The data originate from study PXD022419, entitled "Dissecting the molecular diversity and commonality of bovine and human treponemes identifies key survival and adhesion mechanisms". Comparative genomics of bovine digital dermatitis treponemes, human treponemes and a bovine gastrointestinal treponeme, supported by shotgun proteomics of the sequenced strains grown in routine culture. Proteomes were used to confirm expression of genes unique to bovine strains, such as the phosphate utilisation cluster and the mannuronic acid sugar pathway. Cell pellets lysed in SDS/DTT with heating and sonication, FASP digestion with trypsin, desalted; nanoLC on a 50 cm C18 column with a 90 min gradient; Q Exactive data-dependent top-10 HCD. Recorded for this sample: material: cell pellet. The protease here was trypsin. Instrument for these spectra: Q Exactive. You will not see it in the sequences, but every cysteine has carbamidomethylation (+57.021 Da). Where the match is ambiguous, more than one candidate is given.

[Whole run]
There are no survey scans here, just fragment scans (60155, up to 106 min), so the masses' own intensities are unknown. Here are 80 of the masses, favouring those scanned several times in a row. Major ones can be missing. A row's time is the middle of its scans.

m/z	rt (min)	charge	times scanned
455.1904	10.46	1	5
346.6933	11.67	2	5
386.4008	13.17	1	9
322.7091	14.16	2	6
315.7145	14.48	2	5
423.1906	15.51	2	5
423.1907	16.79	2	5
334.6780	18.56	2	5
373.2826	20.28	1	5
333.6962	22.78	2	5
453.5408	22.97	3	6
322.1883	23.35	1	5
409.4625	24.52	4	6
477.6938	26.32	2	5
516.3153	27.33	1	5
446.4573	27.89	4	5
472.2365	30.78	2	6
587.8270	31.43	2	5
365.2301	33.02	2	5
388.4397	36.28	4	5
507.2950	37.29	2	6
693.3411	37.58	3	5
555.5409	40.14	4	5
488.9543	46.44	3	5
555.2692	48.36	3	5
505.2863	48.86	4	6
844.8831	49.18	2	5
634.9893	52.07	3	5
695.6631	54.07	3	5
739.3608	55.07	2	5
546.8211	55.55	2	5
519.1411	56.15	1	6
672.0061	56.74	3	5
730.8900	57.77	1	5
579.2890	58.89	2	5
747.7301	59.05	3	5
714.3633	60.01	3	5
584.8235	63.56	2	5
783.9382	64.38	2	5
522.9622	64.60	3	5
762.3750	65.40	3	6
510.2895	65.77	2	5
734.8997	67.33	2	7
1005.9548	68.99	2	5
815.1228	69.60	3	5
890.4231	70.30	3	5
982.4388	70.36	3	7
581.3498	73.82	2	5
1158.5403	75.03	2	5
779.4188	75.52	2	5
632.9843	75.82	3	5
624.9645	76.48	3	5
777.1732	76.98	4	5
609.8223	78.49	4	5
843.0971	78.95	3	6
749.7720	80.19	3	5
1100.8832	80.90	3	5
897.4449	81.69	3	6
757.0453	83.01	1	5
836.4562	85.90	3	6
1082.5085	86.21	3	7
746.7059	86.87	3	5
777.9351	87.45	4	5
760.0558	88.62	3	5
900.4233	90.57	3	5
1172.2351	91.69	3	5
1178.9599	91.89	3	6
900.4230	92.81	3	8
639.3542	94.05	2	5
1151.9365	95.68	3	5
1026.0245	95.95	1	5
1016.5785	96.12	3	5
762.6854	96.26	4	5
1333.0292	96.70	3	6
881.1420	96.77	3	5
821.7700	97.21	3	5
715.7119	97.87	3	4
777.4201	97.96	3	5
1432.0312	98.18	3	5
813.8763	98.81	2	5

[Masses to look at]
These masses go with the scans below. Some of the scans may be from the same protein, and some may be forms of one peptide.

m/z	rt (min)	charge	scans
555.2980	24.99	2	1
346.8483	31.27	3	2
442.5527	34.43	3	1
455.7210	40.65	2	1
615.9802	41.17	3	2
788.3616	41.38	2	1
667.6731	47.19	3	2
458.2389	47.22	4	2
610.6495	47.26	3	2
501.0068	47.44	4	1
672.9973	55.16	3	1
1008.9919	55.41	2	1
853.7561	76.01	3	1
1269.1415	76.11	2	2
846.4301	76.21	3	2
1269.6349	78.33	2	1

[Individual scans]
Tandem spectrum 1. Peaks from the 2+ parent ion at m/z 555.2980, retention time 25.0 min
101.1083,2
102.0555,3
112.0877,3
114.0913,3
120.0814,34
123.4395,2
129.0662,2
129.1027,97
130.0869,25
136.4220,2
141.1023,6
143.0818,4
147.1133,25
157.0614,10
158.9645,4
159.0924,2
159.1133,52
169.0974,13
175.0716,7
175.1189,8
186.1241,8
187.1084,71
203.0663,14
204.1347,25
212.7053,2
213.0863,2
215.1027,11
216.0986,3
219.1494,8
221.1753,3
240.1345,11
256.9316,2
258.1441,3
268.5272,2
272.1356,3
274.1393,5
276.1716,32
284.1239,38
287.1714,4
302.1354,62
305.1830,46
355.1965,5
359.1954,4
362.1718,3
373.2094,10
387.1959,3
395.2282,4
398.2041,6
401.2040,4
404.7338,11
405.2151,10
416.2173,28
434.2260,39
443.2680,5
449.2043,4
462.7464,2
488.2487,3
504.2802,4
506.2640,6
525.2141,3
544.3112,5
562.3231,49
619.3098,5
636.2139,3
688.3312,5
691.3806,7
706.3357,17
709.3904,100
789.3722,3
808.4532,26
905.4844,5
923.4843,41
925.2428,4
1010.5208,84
Peak labels:
147.1133 y1
204.1347 y2
305.1830 y3
434.2260 y4
562.3231 y5
709.3904 y6
355.1965 y6++
808.4532 y7
404.7338 y7++
923.4843 y8
1010.5208 y9
187.1084 b2
302.1354 b3
401.2040 b4
129.1027 y1-H2O
130.0869 y1-NH3
186.1241 y2-H2O
287.1714 y3-H2O
416.2173 y4-H2O
544.3112 y5-H2O
691.3806 y6-H2O
905.4844 y8-H2O
169.0974 b2-H2O
284.1239 b3-H2O
159.1133 a2
274.1393 a3
373.2094 a4
175.0716 int SD-CO
203.0663 int SD
215.1027 int DV
240.1345 int KE-H2O
258.1441 int KE
276.1716 int FK
359.1954 int KET
362.1718 int DVF
405.2151 int FKE
449.2043 int SDVF
504.2802 int VFKE
506.2640 int FKET
101.1083 immonium K
102.0555 immonium E
120.0814 immonium F
Proposed peptide: VSDVFKETGK (prob. 0.99)
From: Copper resistance protein NlpE (FUT82_04505, A0AAE6IS49, Treponema phagedenis)

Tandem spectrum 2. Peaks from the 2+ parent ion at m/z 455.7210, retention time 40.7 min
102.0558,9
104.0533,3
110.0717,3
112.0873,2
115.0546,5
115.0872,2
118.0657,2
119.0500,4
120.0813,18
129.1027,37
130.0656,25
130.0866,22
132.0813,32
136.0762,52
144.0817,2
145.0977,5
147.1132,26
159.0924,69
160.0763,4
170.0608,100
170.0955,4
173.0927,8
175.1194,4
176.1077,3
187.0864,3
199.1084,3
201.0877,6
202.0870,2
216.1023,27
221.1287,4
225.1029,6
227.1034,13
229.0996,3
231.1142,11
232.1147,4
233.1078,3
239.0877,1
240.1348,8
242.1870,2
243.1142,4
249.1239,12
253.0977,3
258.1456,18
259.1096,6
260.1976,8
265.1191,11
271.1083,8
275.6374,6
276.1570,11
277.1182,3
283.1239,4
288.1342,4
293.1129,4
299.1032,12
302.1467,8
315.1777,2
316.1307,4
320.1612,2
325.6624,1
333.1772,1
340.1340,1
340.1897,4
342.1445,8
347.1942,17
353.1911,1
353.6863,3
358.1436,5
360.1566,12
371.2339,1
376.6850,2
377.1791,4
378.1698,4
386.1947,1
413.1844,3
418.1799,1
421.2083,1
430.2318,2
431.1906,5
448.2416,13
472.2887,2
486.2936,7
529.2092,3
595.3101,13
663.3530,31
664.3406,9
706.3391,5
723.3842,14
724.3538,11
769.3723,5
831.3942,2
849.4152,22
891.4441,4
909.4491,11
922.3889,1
Peak labels:
147.1132 y1
276.1570 y2
347.1942 y3
448.2416 y4
595.3101 y5
724.3538 y6
316.1307 b2
129.1027 y1-H2O
130.0866 y1-NH3
258.1456 y2-H2O
430.2318 y4-H2O
706.3391 y6-H2O
288.1342 a2
320.1612 int FTA
360.1566 int EFT-H2O
378.1698 int EFT
102.0558 immonium E
120.0813 immonium F
159.0924 immonium W
Proposed peptide: WEFTAEK (prob. 0.99)
From: Copper resistance protein NlpE (FUT82_04505, A0AAE6IS49, Treponema phagedenis)

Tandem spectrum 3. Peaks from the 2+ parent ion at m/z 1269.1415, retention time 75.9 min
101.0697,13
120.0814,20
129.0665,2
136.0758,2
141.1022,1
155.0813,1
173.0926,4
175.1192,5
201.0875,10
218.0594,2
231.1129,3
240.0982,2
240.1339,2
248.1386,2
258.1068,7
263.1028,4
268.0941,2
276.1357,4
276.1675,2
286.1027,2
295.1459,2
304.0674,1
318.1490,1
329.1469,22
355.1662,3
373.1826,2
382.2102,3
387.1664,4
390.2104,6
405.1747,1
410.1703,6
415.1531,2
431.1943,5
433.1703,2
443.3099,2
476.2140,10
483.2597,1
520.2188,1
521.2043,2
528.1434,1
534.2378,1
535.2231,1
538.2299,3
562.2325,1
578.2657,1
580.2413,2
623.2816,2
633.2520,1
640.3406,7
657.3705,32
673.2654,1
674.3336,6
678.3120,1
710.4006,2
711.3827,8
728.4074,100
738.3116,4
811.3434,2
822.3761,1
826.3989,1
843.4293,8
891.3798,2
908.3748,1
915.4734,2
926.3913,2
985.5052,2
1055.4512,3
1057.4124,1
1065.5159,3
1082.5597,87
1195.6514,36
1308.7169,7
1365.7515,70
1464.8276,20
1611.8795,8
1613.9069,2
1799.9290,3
Peak labels:
175.1192 y1
276.1675 y2
390.2104 y3
657.3705 y6
728.4074 y7
843.4293 y8
985.5052 y10
1082.5597 y11
1195.6514 y12
1308.7169 y13
1365.7515 y14
1464.8276 y15
1611.8795 y16
201.0875 b2
329.1469 b3
476.2140 b4
623.2816 b5
738.3116 b6
926.3913 b8
373.1826 y3-NH3
640.3406 y6-NH3
710.4006 y7-H2O
711.3827 y7-NH3
826.3989 y8-NH3
908.3748 b8-H2O
1055.4512 b9-H2O
173.0926 a2
155.0813 int PG
240.0982 int EQ-H2O
240.1339 int PAA
248.1386 int QF-CO
258.1068 int EQ
263.1028 int FD
276.1357 int QF
295.1459 int FF
382.2102 int PGIN
387.1664 int EQF-H2O
405.1747 int EQF
410.1703 int FFD
483.2597 int PGINT
538.2299 int QFFD
101.0697 immonium Q
120.0814 immonium F
Proposed peptide: AEQFFDSTFVGILPAADAPGINTR (prob. 0.99)
From: Copper resistance protein NlpE (FUT82_04505, A0AAE6IS49, Treponema phagedenis)

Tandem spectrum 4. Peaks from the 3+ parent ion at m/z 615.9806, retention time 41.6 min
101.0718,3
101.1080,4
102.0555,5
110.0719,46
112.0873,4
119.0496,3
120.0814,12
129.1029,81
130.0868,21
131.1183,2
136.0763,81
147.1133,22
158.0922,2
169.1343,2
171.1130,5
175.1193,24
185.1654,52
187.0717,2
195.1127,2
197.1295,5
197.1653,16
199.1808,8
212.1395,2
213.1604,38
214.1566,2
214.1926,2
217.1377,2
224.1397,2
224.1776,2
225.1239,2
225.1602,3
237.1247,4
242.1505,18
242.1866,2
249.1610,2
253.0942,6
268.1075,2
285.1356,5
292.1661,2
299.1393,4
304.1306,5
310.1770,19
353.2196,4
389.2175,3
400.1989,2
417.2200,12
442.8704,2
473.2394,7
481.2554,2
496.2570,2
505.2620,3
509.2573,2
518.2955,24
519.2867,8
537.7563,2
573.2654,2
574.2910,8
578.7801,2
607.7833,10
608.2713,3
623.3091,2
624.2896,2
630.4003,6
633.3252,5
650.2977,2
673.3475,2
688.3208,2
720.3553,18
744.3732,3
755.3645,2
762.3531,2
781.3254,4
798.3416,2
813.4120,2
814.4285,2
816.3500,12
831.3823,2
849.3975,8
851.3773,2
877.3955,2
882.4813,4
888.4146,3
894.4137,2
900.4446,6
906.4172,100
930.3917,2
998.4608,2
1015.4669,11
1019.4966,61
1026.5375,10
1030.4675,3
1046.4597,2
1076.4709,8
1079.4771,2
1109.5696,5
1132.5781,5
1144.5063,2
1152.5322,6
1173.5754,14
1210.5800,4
Peak labels:
147.1133 y1
310.1770 y2
473.2394 y3
237.1247 y3++
574.2910 y4
673.3475 y5
1079.4771 y9
242.1866 b2
630.4003 b5
882.4813 b7
1026.5375 b9
1173.5754 b10
129.1029 y1-H2O
130.0868 y1-NH3
292.1661 y2-H2O
813.4120 y7-CH4SO
900.4446 y8-CH4SO
1152.5322 y10-CH4SO
224.1776 b2-H2O
225.1602 b2-NH3
353.2196 b3-NH3
505.2620 b9-NH3++
1109.5696 b10-CH4SO
578.7801 b10-NH3++
101.1080 a1
214.1926 a2
304.1306 int GM[Oxidation]V
389.2175 int QLF
101.0718 immonium Q
110.0719 immonium H
120.0814 immonium F
136.0763 immonium Y
Proposed peptide: KIQLFHDSGM[Oxidation]VTYYK (prob. 0.99)
From: Copper resistance protein NlpE (FUT82_04505, A0AAE6IS49, Treponema phagedenis)
Further peaks fit a co-eluting peptide: VLIGESDTLER/2 at m/z 616.33, with y1 175.1193, b2 213.1604, y4 518.2955, y5 633.3252, y6 720.3553, y7 849.3975, y8 906.4172, y9 1019.4966

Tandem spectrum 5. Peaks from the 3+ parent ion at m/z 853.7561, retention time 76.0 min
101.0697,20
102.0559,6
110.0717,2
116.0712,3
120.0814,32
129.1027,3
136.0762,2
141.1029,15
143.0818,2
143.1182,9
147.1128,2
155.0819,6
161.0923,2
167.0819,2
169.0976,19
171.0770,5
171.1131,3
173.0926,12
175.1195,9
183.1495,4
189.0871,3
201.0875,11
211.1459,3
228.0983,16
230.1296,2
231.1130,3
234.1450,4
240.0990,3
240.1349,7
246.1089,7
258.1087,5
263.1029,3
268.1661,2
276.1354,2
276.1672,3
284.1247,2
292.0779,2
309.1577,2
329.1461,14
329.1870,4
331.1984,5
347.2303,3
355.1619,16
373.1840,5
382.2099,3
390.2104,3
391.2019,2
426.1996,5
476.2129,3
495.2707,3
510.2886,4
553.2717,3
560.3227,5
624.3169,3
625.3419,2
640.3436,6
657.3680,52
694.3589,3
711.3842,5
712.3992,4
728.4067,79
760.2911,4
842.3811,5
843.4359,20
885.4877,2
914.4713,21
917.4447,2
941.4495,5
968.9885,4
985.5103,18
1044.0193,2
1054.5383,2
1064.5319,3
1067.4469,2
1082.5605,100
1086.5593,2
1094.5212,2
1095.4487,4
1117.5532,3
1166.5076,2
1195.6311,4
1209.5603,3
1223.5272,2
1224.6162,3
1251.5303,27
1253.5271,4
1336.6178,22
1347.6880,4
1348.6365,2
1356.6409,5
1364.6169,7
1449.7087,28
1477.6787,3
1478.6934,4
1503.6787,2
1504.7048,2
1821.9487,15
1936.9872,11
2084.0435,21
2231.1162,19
Compared with scan 3, the neutral mass is about 21.98 Da heavier. Shared peaks include scan 3's y2, y3, y6, y7, y8, y10, y11 and y12. Shifted by that mass: scan 3's b6 to 760.2911.
Peak labels:
175.1195 y1
276.1672 y2
390.2104 y3
560.3227 y5
657.3680 y6
329.1870 y6++
728.4067 y7
843.4359 y8
914.4713 y9
985.5103 y10
1082.5605 y11
1195.6311 y12
1936.9872 y19
968.9885 y19++
2084.0435 y20
2231.1162 y21
201.0875 b2
329.1461 b3
476.2129 b4
760.2911 b6
1095.4487 b9
1251.5303 b11
1364.6169 b12
373.1840 y3-NH3
640.3436 y6-NH3
711.3842 y7-NH3
173.0926 a2
1067.4469 a9
1336.6178 a12
141.1029 int PA-CO
143.0818 int AA
143.1182 int GI-CO
155.0819 int PG
161.0923 int ST-CO
169.0976 int PA
171.0770 int ST-H2O
171.1131 int GI
183.1495 int LP-CO
189.0871 int ST
211.1459 int LP
240.0990 int EQ-H2O
240.1349 int PAA
258.1087 int EQ
268.1661 int PGI
276.1354 int QF
284.1247 int DAP
355.1619 int PAAD
382.2099 int PGIN
426.1996 int PAADA
101.0697 immonium Q
102.0559 immonium E
120.0814 immonium F
Proposed peptide: AEQFFDSTFVGILPAADAPGINTR and a sodium ion in place of a proton (+21.982 Da), position not fixed by the fragments (prob. 0.90)
From: Copper resistance protein NlpE (FUT82_04505, A0AAE6IS49, Treponema phagedenis)

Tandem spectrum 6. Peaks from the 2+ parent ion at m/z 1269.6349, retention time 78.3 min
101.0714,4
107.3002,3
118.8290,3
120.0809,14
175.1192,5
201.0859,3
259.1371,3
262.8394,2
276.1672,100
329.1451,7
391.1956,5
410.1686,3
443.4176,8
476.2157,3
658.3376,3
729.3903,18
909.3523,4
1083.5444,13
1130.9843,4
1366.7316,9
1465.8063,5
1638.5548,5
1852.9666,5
Compared with scan 3, this peptide measures about 0.99 Da heavier. Recurring here: that scan's b2, b3, b4, y1 and y2. Moved by the same mass: scan 3's y3 to 391.1956, y7 to 729.3903, y11 to 1083.5444, y14 to 1366.7316, y15 to 1465.8063.
Peak labels:
175.1192 y1
276.1672 y2
391.1956 y3
729.3903 y7
1083.5444 y11
1366.7316 y14
1465.8063 y15
201.0859 b2
329.1451 b3
476.2157 b4
259.1371 y2-NH3
909.3523 b8-NH3
410.1686 int FFD
101.0714 immonium Q
120.0809 immonium F
Proposed peptide: AEQFFDSTFVGILPAADAPGIN[Deamidated]TR (prob. 0.90)
From: Copper resistance protein NlpE (FUT82_04505, A0AAE6IS49, Treponema phagedenis)

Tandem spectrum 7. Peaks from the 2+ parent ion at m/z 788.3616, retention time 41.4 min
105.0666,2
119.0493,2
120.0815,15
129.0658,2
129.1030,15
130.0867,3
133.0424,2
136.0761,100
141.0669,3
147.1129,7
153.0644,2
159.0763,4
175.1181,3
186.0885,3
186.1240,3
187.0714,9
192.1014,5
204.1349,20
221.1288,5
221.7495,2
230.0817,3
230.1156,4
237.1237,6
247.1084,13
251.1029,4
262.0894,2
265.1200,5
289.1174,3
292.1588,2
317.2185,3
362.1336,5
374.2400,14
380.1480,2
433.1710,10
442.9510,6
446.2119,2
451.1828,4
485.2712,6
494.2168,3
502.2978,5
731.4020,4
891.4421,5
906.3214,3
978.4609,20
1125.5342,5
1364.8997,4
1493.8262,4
Peak labels:
147.1129 y1
204.1349 y2
317.2185 y3
374.2400 y4
502.2978 y5
731.4020 y7
891.4421 y8
978.4609 y9
1125.5342 y10
187.0714 b2
451.1828 b4
129.1030 y1-H2O
130.0867 y1-NH3
186.1240 y2-H2O
485.2712 y5-NH3
433.1710 b4-H2O
159.0763 a2
186.0885 int QG
230.1156 int TQ
237.1237 int YT-CO
247.1084 int YT-H2O
265.1200 int YT
362.1336 int DYT-H2O
380.1480 int DYT
120.0815 immonium F
133.0424 immonium C(cam)
136.0761 immonium Y
Proposed peptide: ADYTFSCTQQGLGK (prob. 0.99)
From: Copper resistance protein NlpE (FUT82_04505, A0AAE6IS49, Treponema phagedenis)

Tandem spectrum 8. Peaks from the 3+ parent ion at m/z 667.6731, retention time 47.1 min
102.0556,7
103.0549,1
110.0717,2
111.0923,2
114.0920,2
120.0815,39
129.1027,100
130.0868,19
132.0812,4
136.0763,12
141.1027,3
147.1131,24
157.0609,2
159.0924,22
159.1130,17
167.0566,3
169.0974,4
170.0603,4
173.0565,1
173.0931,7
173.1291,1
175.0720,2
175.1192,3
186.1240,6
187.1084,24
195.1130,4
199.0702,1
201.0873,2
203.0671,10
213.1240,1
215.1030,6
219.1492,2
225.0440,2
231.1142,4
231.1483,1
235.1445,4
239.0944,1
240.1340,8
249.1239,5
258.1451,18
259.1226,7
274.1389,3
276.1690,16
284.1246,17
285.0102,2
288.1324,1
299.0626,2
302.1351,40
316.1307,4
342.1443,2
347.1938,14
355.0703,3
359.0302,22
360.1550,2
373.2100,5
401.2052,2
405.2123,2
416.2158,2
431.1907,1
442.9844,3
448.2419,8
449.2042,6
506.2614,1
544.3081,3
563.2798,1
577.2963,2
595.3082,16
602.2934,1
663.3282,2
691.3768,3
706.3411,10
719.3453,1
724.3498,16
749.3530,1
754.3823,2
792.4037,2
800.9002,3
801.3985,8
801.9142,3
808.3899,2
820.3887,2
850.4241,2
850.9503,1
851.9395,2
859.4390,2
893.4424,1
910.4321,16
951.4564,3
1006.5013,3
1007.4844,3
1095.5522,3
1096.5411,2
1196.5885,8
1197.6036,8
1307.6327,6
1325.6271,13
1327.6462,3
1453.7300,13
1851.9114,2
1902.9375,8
Relative to scan 1, this peptide measures about 891.42 Da heavier. Shared peaks include that scan's b2, b3, b4 and y1. Moved by the same mass, divided by the ion's charge: scan 1's y2 to 1095.5522 (y9 here), y3 to 1196.5885 (y10 here), y4 to 1325.6271 (y11 here), y5 to 1453.7300 (y12 here), y6++ to 800.9002 (y13++ here).
Peak labels:
147.1131 y1
347.1938 y3
448.2419 y4
595.3082 y5
724.3498 y6
910.4321 y7
1095.5522 y9
1196.5885 y10
1325.6271 y11
663.3282 y11++
1453.7300 y12
800.9002 y13++
850.4241 y14++
951.4564 y16++
187.1084 b2
302.1351 b3
401.2052 b4
129.1027 y1-H2O
130.0868 y1-NH3
258.1451 y2-H2O
577.2963 y5-H2O
706.3411 y6-H2O
1307.6327 y11-H2O
792.4037 y13-NH3++
169.0974 b2-H2O
284.1246 b3-H2O
159.1130 a2
274.1389 a3
373.2100 a4
173.0931 int TA
175.0720 int SD-CO
186.1240 int GK
201.0873 int AE
203.0671 int SD
215.1030 int DV
231.1142 int FT-H2O
249.1239 int FT
276.1690 int FK
288.1324 int WE-CO
316.1307 int WE
405.2123 int FKE
416.2158 int KETG
449.2042 int SDVF
506.2614 int FKET
102.0556 immonium E
120.0815 immonium F
159.0924 immonium W
Proposed peptide: VSDVFKETGKWEFTAEK (prob. 0.99)
From: Copper resistance protein NlpE (FUT82_04505, A0AAE6IS49, Treponema phagedenis)

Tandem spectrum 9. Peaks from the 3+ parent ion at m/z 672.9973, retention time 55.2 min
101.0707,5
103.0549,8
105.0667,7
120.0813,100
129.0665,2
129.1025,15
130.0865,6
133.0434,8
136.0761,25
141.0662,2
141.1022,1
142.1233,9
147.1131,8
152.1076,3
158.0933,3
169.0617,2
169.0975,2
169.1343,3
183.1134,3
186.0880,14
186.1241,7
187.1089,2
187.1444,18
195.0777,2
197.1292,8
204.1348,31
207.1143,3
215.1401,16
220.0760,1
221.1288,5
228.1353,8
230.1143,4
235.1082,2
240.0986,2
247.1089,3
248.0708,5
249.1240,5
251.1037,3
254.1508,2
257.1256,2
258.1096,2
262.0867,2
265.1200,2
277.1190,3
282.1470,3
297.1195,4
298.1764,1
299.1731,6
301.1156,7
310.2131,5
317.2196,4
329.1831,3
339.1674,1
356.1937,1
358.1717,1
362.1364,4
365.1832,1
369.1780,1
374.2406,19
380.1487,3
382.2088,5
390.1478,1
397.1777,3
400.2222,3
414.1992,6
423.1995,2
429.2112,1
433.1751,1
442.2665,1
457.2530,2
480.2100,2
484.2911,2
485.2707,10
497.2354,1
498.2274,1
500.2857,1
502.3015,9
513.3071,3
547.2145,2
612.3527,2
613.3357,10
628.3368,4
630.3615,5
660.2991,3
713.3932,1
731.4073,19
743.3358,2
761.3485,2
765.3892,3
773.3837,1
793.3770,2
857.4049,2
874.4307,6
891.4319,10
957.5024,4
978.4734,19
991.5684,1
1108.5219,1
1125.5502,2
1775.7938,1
Relative to scan 7, this peptide measures about 441.26 Da heavier. Shared peaks include scan 7's y2, y3, y4, y5, y7, y8, y9 and y10. Moved by the same mass: that scan's b2 to 628.3368 (b6 here).
Peak labels:
147.1131 y1
204.1348 y2
317.2196 y3
374.2406 y4
502.3015 y5
630.3615 y6
731.4073 y7
891.4319 y8
978.4734 y9
1125.5502 y10
215.1401 b2
442.2665 b4
513.3071 b5
628.3368 b6
129.1025 y1-H2O
130.0865 y1-NH3
186.1241 y2-H2O
187.1089 y2-NH3
485.2707 y5-NH3
613.3357 y6-NH3
713.3932 y7-H2O
197.1292 b2-H2O
310.2131 b3-H2O
773.3837 b7-H2O
874.4307 b8-H2O
1108.5219 b10-H2O
187.1444 a2
158.0933 int NA-CO
186.0880 int NA
207.1143 int FS-CO
220.0760 int SC-CO
221.1288 int TF-CO
228.1353 int LN
230.1143 int TQ
235.1082 int FS
247.1089 int YT-H2O
248.0708 int SC
249.1240 int TF
257.1256 int QQ
262.0867 int CT
265.1200 int YT
299.1731 int LNA
301.1156 int NAD
329.1831 int TLN
356.1937 int QGLG
358.1717 int TQQ
362.1364 int DYT-H2O
380.1487 int DYT
390.1478 int CTQ
400.2222 int TLNA
414.1992 int LNAD
101.0707 immonium Q
120.0813 immonium F
133.0434 immonium C(cam)
136.0761 immonium Y
Proposed peptide: LTLNADYTFSCTQQGLGK (prob. 0.99)
From: Copper resistance protein NlpE (FUT82_04505, A0AAE6IS49, Treponema phagedenis)

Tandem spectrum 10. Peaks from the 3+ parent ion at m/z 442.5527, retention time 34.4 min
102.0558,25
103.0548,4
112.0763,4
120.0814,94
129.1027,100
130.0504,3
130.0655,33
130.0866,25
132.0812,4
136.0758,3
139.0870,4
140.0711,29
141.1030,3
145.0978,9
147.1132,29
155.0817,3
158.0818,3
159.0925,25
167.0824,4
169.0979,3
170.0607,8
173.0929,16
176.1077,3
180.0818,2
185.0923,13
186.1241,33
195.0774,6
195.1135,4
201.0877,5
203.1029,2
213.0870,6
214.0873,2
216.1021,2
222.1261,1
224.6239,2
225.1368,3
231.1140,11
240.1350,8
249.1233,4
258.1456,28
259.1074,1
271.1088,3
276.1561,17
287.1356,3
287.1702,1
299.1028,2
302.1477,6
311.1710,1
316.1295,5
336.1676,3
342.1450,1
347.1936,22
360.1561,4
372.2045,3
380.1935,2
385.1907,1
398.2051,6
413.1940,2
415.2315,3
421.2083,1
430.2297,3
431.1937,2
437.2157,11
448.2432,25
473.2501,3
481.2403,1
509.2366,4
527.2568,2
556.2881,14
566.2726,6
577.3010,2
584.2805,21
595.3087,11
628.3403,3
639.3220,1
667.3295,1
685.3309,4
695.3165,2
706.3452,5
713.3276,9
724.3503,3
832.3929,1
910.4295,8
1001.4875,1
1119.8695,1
Against scan 2, this peptide measures about 415.21 Da heavier. Recurring here: that scan's y1, y2, y3, y4, y5 and y6.
Peak labels:
147.1132 y1
276.1561 y2
347.1936 y3
448.2432 y4
224.6239 y4++
595.3087 y5
724.3503 y6
910.4295 y7
129.1027 y1-H2O
130.0866 y1-NH3
258.1456 y2-H2O
430.2297 y4-H2O
577.3010 y5-H2O
706.3452 y6-H2O
213.0870 b2-H2O
398.2051 b4-H2O
584.2805 b5-H2O
713.3276 b6-H2O
431.1937 b7-NH3++
102.0558 a1
203.1029 a2
145.0978 int TA-CO
155.0817 int TA-H2O
173.0929 int TA
186.1241 int GK
201.0877 int AE
231.1140 int FT-H2O
249.1233 int FT
287.1702 int TGK
316.1295 int WE
372.2045 int GKW
473.2501 int TGKW
120.0814 immonium F
159.0925 immonium W
Proposed peptide: ETGKWEFTAEK (prob. 0.99)
From: Copper resistance protein NlpE (FUT82_04505, A0AAE6IS49, Treponema phagedenis)

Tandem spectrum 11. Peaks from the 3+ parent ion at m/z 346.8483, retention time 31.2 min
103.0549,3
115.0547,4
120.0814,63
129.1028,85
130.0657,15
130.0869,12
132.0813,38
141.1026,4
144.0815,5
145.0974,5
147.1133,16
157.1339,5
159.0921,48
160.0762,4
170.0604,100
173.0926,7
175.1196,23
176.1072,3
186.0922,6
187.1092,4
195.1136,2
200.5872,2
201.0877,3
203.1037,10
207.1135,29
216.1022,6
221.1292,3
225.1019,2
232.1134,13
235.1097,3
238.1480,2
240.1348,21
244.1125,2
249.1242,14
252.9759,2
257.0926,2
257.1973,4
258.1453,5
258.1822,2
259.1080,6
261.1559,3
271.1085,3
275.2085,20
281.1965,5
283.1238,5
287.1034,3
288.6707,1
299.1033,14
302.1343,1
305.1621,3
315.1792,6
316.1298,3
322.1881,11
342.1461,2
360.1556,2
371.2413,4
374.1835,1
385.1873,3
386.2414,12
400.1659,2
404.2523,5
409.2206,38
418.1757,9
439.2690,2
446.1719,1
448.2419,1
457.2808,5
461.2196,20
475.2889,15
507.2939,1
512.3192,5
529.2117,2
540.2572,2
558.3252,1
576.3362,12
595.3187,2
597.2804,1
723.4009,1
Compared with scan 2, this peptide measures about 128.10 Da heavier. Shared peaks include that scan's b2 and y1. Moved by the same mass: scan 2's y2 to 404.2523 (y3 here), y3 to 475.2889 (y4 here), y4 to 576.3362 (y5 here), y5 to 723.4009 (y6 here).
Peak labels:
147.1133 y1
275.2085 y2
404.2523 y3
475.2889 y4
238.1480 y4++
576.3362 y5
288.6707 y5++
723.4009 y6
316.1298 b2
129.1028 y1-H2O
130.0869 y1-NH3
257.1973 y2-H2O
258.1822 y2-NH3
386.2414 y3-H2O
457.2808 y4-H2O
558.3252 y5-H2O
302.1343 int TAE
120.0814 immonium F
159.0921 immonium W
Proposed peptide: WEFTAEKK (prob. 0.99)
From: Copper resistance protein NlpE (FUT82_04505, A0AAE6IS49, Treponema phagedenis)

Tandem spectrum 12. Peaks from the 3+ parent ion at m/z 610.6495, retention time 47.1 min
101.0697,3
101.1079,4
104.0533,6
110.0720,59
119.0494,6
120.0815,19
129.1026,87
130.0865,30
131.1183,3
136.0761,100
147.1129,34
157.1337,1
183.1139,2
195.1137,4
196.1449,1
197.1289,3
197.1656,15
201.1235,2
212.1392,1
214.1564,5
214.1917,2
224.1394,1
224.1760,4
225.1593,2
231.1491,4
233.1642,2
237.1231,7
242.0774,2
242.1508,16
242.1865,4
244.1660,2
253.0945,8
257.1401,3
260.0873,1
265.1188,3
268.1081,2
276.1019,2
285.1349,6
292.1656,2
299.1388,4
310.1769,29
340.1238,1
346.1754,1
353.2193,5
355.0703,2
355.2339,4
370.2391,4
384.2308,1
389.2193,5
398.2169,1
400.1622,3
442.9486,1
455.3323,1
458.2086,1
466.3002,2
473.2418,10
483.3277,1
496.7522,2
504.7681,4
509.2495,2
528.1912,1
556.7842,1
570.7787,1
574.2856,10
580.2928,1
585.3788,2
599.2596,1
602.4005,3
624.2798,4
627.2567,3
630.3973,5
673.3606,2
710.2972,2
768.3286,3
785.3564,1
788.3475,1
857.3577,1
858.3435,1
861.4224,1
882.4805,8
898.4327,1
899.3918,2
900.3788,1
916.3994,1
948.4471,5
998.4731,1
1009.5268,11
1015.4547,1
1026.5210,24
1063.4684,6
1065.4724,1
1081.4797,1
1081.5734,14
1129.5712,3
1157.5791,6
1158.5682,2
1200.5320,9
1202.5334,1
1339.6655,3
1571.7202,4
Relative to scan 4, the neutral mass is about 15.99 Da lighter. Recurring here: scan 4's b7, b9, y1, y2, y3, y3++, y4 and y5. Moved by the same mass: scan 4's b10 to 1157.5791, y9 to 1063.4684.
Peak labels:
147.1129 y1
310.1769 y2
473.2418 y3
237.1231 y3++
574.2856 y4
673.3606 y5
861.4224 y7
948.4471 y8
1063.4684 y9
1200.5320 y10
242.1865 b2
370.2391 b3
483.3277 b4
630.3973 b5
384.2308 b6++
882.4805 b7
1026.5210 b9
1157.5791 b10
129.1026 y1-H2O
130.0865 y1-NH3
292.1656 y2-H2O
1571.7202 y13-NH3
224.1760 b2-H2O
225.1593 b2-NH3
353.2193 b3-NH3
466.3002 b4-NH3
233.1642 b4-H2O++
504.7681 b9-H2O++
570.7787 b10-NH3++
1339.6655 b12-H2O
101.1079 a1
214.1917 a2
455.3323 a4
602.4005 a5
183.1139 int VT-H2O
201.1235 int VT
214.1564 int IQ-CO
242.0774 int DSG-H2O
242.1508 int IQ
253.0945 int HD
257.1401 int FH-CO
260.0873 int DSG
265.1188 int TY
276.1019 int SGM
285.1349 int FH
340.1238 int HDS
355.2339 int IQL
389.2193 int QLF
398.2169 int LFH
400.1622 int FHD
101.0697 immonium Q
104.0533 immonium M
110.0720 immonium H
120.0815 immonium F
136.0761 immonium Y
Proposed peptide: KIQLFHDSGMVTYYK (prob. 0.99)
From: Copper resistance protein NlpE (FUT82_04505, A0AAE6IS49, Treponema phagedenis)

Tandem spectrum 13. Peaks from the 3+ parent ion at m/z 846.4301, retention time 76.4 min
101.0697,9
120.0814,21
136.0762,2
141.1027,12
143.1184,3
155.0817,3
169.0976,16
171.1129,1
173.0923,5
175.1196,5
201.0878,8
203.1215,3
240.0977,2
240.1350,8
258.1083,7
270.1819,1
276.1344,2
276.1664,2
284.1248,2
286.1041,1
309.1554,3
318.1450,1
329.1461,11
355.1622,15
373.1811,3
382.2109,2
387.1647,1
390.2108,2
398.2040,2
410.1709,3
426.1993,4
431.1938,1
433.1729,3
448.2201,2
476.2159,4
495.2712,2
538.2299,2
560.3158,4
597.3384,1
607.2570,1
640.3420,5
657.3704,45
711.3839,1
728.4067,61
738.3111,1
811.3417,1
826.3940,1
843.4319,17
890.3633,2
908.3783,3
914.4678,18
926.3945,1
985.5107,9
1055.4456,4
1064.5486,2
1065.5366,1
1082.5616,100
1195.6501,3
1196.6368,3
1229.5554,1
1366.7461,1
Same neutral mass as scan 3, at another charge and at about the same time. Recurring here: scan 3's y2, y3, y6, y7, y8, y10, y11 and y12.
Peak labels:
175.1196 y1
276.1664 y2
390.2108 y3
560.3158 y5
657.3704 y6
728.4067 y7
843.4319 y8
914.4678 y9
985.5107 y10
1082.5616 y11
1195.6501 y12
201.0878 b2
329.1461 b3
476.2159 b4
738.3111 b6
926.3945 b8
1229.5554 b11
373.1811 y3-NH3
640.3420 y6-NH3
711.3839 y7-NH3
1064.5486 y11-H2O
1065.5366 y11-NH3
908.3783 b8-H2O
1055.4456 b9-H2O
173.0923 a2
448.2201 a4
141.1027 int PA-CO
143.1184 int GI-CO
155.0817 int PG
169.0976 int PA
171.1129 int GI
240.0977 int EQ-H2O
240.1350 int PAA
258.1083 int EQ
270.1819 int VGI
276.1344 int QF
284.1248 int DAP
355.1622 int PAAD
382.2109 int PGIN
410.1709 int FFD
426.1993 int PAADA
538.2299 int QFFD
101.0697 immonium Q
120.0814 immonium F
Proposed peptide: AEQFFDSTFVGILPAADAPGINTR (prob. 0.99)
From: Copper resistance protein NlpE (FUT82_04505, A0AAE6IS49, Treponema phagedenis)

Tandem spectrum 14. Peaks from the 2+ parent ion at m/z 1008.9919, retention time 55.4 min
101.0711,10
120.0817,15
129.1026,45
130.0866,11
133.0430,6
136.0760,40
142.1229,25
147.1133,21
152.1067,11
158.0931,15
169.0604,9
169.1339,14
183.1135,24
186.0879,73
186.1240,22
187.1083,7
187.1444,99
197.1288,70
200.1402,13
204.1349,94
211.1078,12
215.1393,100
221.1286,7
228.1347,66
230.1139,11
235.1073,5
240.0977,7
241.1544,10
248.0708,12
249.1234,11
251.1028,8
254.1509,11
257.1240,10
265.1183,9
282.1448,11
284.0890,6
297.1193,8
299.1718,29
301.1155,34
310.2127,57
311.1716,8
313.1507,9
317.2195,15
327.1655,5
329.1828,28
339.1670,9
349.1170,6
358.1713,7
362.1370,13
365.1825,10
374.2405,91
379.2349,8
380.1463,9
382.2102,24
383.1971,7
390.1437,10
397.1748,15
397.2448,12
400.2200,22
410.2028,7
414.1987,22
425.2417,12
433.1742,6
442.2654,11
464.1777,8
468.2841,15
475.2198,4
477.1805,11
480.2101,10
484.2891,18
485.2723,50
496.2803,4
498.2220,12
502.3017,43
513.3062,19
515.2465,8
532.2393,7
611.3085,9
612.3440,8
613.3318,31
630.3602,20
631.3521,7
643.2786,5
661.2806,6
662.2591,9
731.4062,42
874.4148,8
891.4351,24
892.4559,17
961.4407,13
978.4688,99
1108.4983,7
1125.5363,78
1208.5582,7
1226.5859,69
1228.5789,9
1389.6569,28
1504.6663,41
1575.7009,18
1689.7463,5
Same neutral mass as scan 9, in a different charge state and at about the same time. Recurring here: scan 9's y3, y4, y5, y6, y7, y8, y9 and y10.
Peak labels:
147.1133 y1
204.1349 y2
317.2195 y3
374.2405 y4
502.3017 y5
630.3602 y6
731.4062 y7
891.4351 y8
978.4688 y9
1125.5363 y10
1226.5859 y11
1389.6569 y12
1504.6663 y13
1575.7009 y14
1689.7463 y15
215.1393 b2
442.2654 b4
513.3062 b5
892.4559 b8
129.1026 y1-H2O
130.0866 y1-NH3
186.1240 y2-H2O
187.1083 y2-NH3
485.2723 y5-NH3
613.3318 y6-NH3
961.4407 y9-NH3
1108.4983 y10-NH3
1208.5582 y11-H2O
197.1288 b2-H2O
310.2127 b3-H2O
425.2417 b4-NH3
496.2803 b5-NH3
611.3085 b6-NH3
187.1444 a2
158.0931 int NA-CO
186.0879 int NA
200.1402 int LN-CO
221.1286 int TF-CO
228.1347 int LN
230.1139 int TQ
235.1073 int FS
248.0708 int SC
249.1234 int TF
257.1240 int QQ
265.1183 int YT
299.1718 int LNA
301.1155 int NAD
311.1716 int TLN-H2O
329.1828 int TLN
349.1170 int SCT
358.1713 int TQQ
362.1370 int DYT-H2O
380.1463 int DYT
390.1437 int CTQ
400.2200 int TLNA
414.1987 int LNAD
464.1777 int NADY
477.1805 int SCTQ
101.0711 immonium Q
120.0817 immonium F
133.0430 immonium C(cam)
136.0760 immonium Y
Proposed peptide: LTLNADYTFSCTQQGLGK (prob. 0.99)
From: Copper resistance protein NlpE (FUT82_04505, A0AAE6IS49, Treponema phagedenis)

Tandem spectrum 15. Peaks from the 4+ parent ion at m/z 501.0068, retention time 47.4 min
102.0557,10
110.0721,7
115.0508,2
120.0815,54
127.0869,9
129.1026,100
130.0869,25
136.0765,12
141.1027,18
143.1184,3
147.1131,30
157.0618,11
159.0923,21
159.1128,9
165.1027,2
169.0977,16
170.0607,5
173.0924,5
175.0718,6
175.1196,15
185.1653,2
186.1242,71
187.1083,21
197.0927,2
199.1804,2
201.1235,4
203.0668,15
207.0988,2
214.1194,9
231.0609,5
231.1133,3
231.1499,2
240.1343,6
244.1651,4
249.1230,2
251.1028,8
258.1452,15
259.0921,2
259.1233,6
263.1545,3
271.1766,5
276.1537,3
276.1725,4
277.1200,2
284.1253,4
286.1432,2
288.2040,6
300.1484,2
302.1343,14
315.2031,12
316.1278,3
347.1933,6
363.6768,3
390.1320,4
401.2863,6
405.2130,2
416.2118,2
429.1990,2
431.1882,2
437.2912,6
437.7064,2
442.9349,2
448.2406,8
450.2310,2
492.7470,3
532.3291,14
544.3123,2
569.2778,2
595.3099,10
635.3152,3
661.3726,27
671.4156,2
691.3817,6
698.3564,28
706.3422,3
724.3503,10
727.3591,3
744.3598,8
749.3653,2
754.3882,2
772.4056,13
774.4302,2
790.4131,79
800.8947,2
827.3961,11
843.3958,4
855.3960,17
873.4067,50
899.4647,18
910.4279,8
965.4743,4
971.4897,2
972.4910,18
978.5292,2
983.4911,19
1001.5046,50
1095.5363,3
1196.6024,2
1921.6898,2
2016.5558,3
Same neutral mass as scan 8, in a different charge state and at about the same time. The peaks in common include that scan's y3, y4, y5, y6, y7, y9, y10 and y13++.
Peak labels:
147.1131 y1
276.1537 y2
347.1933 y3
448.2406 y4
595.3099 y5
724.3503 y6
910.4279 y7
1095.5363 y9
1196.6024 y10
727.3591 y12++
800.8947 y13++
187.1083 b2
302.1343 b3
129.1026 y1-H2O
130.0869 y1-NH3
258.1452 y2-H2O
706.3422 y6-H2O
169.0977 b2-H2O
284.1253 b3-H2O
159.1128 a2
405.2130 int FKE
416.2118 int KETG
102.0557 immonium E
120.0815 immonium F
159.0923 immonium W
Proposed peptide: VSDVFKETGKWEFTAEK (prob. 0.99)
From: Copper resistance protein NlpE (FUT82_04505, A0AAE6IS49, Treponema phagedenis)

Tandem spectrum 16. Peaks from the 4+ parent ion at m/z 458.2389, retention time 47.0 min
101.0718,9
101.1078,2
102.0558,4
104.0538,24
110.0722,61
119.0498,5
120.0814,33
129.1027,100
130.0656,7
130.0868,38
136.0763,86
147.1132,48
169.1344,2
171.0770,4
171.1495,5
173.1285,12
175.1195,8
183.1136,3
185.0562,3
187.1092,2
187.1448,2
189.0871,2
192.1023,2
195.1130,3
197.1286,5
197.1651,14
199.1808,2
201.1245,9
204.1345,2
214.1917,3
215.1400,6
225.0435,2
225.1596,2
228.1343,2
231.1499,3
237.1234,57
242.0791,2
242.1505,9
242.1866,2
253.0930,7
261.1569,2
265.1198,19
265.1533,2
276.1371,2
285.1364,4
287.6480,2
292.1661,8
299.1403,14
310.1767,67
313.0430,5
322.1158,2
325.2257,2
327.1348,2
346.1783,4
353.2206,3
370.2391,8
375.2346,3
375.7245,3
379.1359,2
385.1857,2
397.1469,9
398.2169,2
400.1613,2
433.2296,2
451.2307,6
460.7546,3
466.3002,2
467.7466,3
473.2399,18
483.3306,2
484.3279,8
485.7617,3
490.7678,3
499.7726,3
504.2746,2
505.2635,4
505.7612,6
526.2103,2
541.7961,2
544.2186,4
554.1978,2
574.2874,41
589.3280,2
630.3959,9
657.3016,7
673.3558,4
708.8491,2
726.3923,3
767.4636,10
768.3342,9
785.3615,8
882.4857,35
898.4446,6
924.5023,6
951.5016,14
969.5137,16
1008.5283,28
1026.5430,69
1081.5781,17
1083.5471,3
The same neutral mass as scan 12, in a different charge state and at about the same time. Recurring here: scan 12's b7, b9, y1, y2, y3, y3++, y4 and y5.
Peak labels:
147.1132 y1
310.1767 y2
473.2399 y3
237.1234 y3++
574.2874 y4
287.6480 y4++
673.3558 y5
242.1866 b2
483.3306 b4
630.3959 b5
767.4636 b6
882.4857 b7
969.5137 b8
1026.5430 b9
129.1027 y1-H2O
130.0868 y1-NH3
292.1661 y2-H2O
225.1596 b2-NH3
353.2206 b3-NH3
466.3002 b4-NH3
433.2296 b7-NH3++
951.5016 b8-H2O
1008.5283 b9-H2O
505.2635 b9-NH3++
101.1078 a1
214.1917 a2
173.1285 int VT-CO
183.1136 int VT-H2O
201.1245 int VT
242.1505 int IQ
253.0930 int HD
265.1198 int TY
285.1364 int FH
299.1403 int YY-CO
327.1348 int YY
397.1469 int HDSG
398.2169 int LFH
400.1613 int FHD
101.0718 immonium Q
104.0538 immonium M
110.0722 immonium H
120.0814 immonium F
136.0763 immonium Y
Proposed peptide: KIQLFHDSGMVTYYK (prob. 0.99)
From: Copper resistance protein NlpE (FUT82_04505, A0AAE6IS49, Treponema phagedenis)

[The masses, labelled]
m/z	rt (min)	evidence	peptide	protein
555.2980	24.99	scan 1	VSDVFKETGK	Copper resistance protein NlpE (A0AAE6IS49)
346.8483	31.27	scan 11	WEFTAEKK	Copper resistance protein NlpE (A0AAE6IS49)
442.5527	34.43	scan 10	ETGKWEFTAEK	Copper resistance protein NlpE (A0AAE6IS49)
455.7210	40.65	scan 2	WEFTAEK	Copper resistance protein NlpE (A0AAE6IS49)
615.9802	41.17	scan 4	KIQLFHDSGM[Oxidation]VTYYK	Copper resistance protein NlpE (A0AAE6IS49)
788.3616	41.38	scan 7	ADYTFSCTQQGLGK	Copper resistance protein NlpE (A0AAE6IS49)
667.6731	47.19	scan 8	VSDVFKETGKWEFTAEK	Copper resistance protein NlpE (A0AAE6IS49)
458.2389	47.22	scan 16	KIQLFHDSGMVTYYK	Copper resistance protein NlpE (A0AAE6IS49)
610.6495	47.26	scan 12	KIQLFHDSGMVTYYK	Copper resistance protein NlpE (A0AAE6IS49)
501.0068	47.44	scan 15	VSDVFKETGKWEFTAEK	Copper resistance protein NlpE (A0AAE6IS49)
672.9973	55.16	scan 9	LTLNADYTFSCTQQGLGK	Copper resistance protein NlpE (A0AAE6IS49)
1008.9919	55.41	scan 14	LTLNADYTFSCTQQGLGK	Copper resistance protein NlpE (A0AAE6IS49)
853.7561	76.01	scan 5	AEQFFDSTFVGILPAADAPGINTR and a sodium ion in place of a proton (+21.982 Da), position not fixed by the fragments	Copper resistance protein NlpE (A0AAE6IS49)
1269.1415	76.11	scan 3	AEQFFDSTFVGILPAADAPGINTR	Copper resistance protein NlpE (A0AAE6IS49)
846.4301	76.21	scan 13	AEQFFDSTFVGILPAADAPGINTR	Copper resistance protein NlpE (A0AAE6IS49)
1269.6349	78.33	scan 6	AEQFFDSTFVGILPAADAPGIN[Deamidated]TR	Copper resistance protein NlpE (A0AAE6IS49)

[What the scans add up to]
- Scans 1, 2, 3, 4, 5, 6, 7, 8, 9, 10, 11, 12, 13, 14, 15 and 16: 9 peptides of Copper resistance protein NlpE (FUT82_04505, A0AAE6IS49, Treponema phagedenis). These scans cover residues 35-108 of its 141 residues.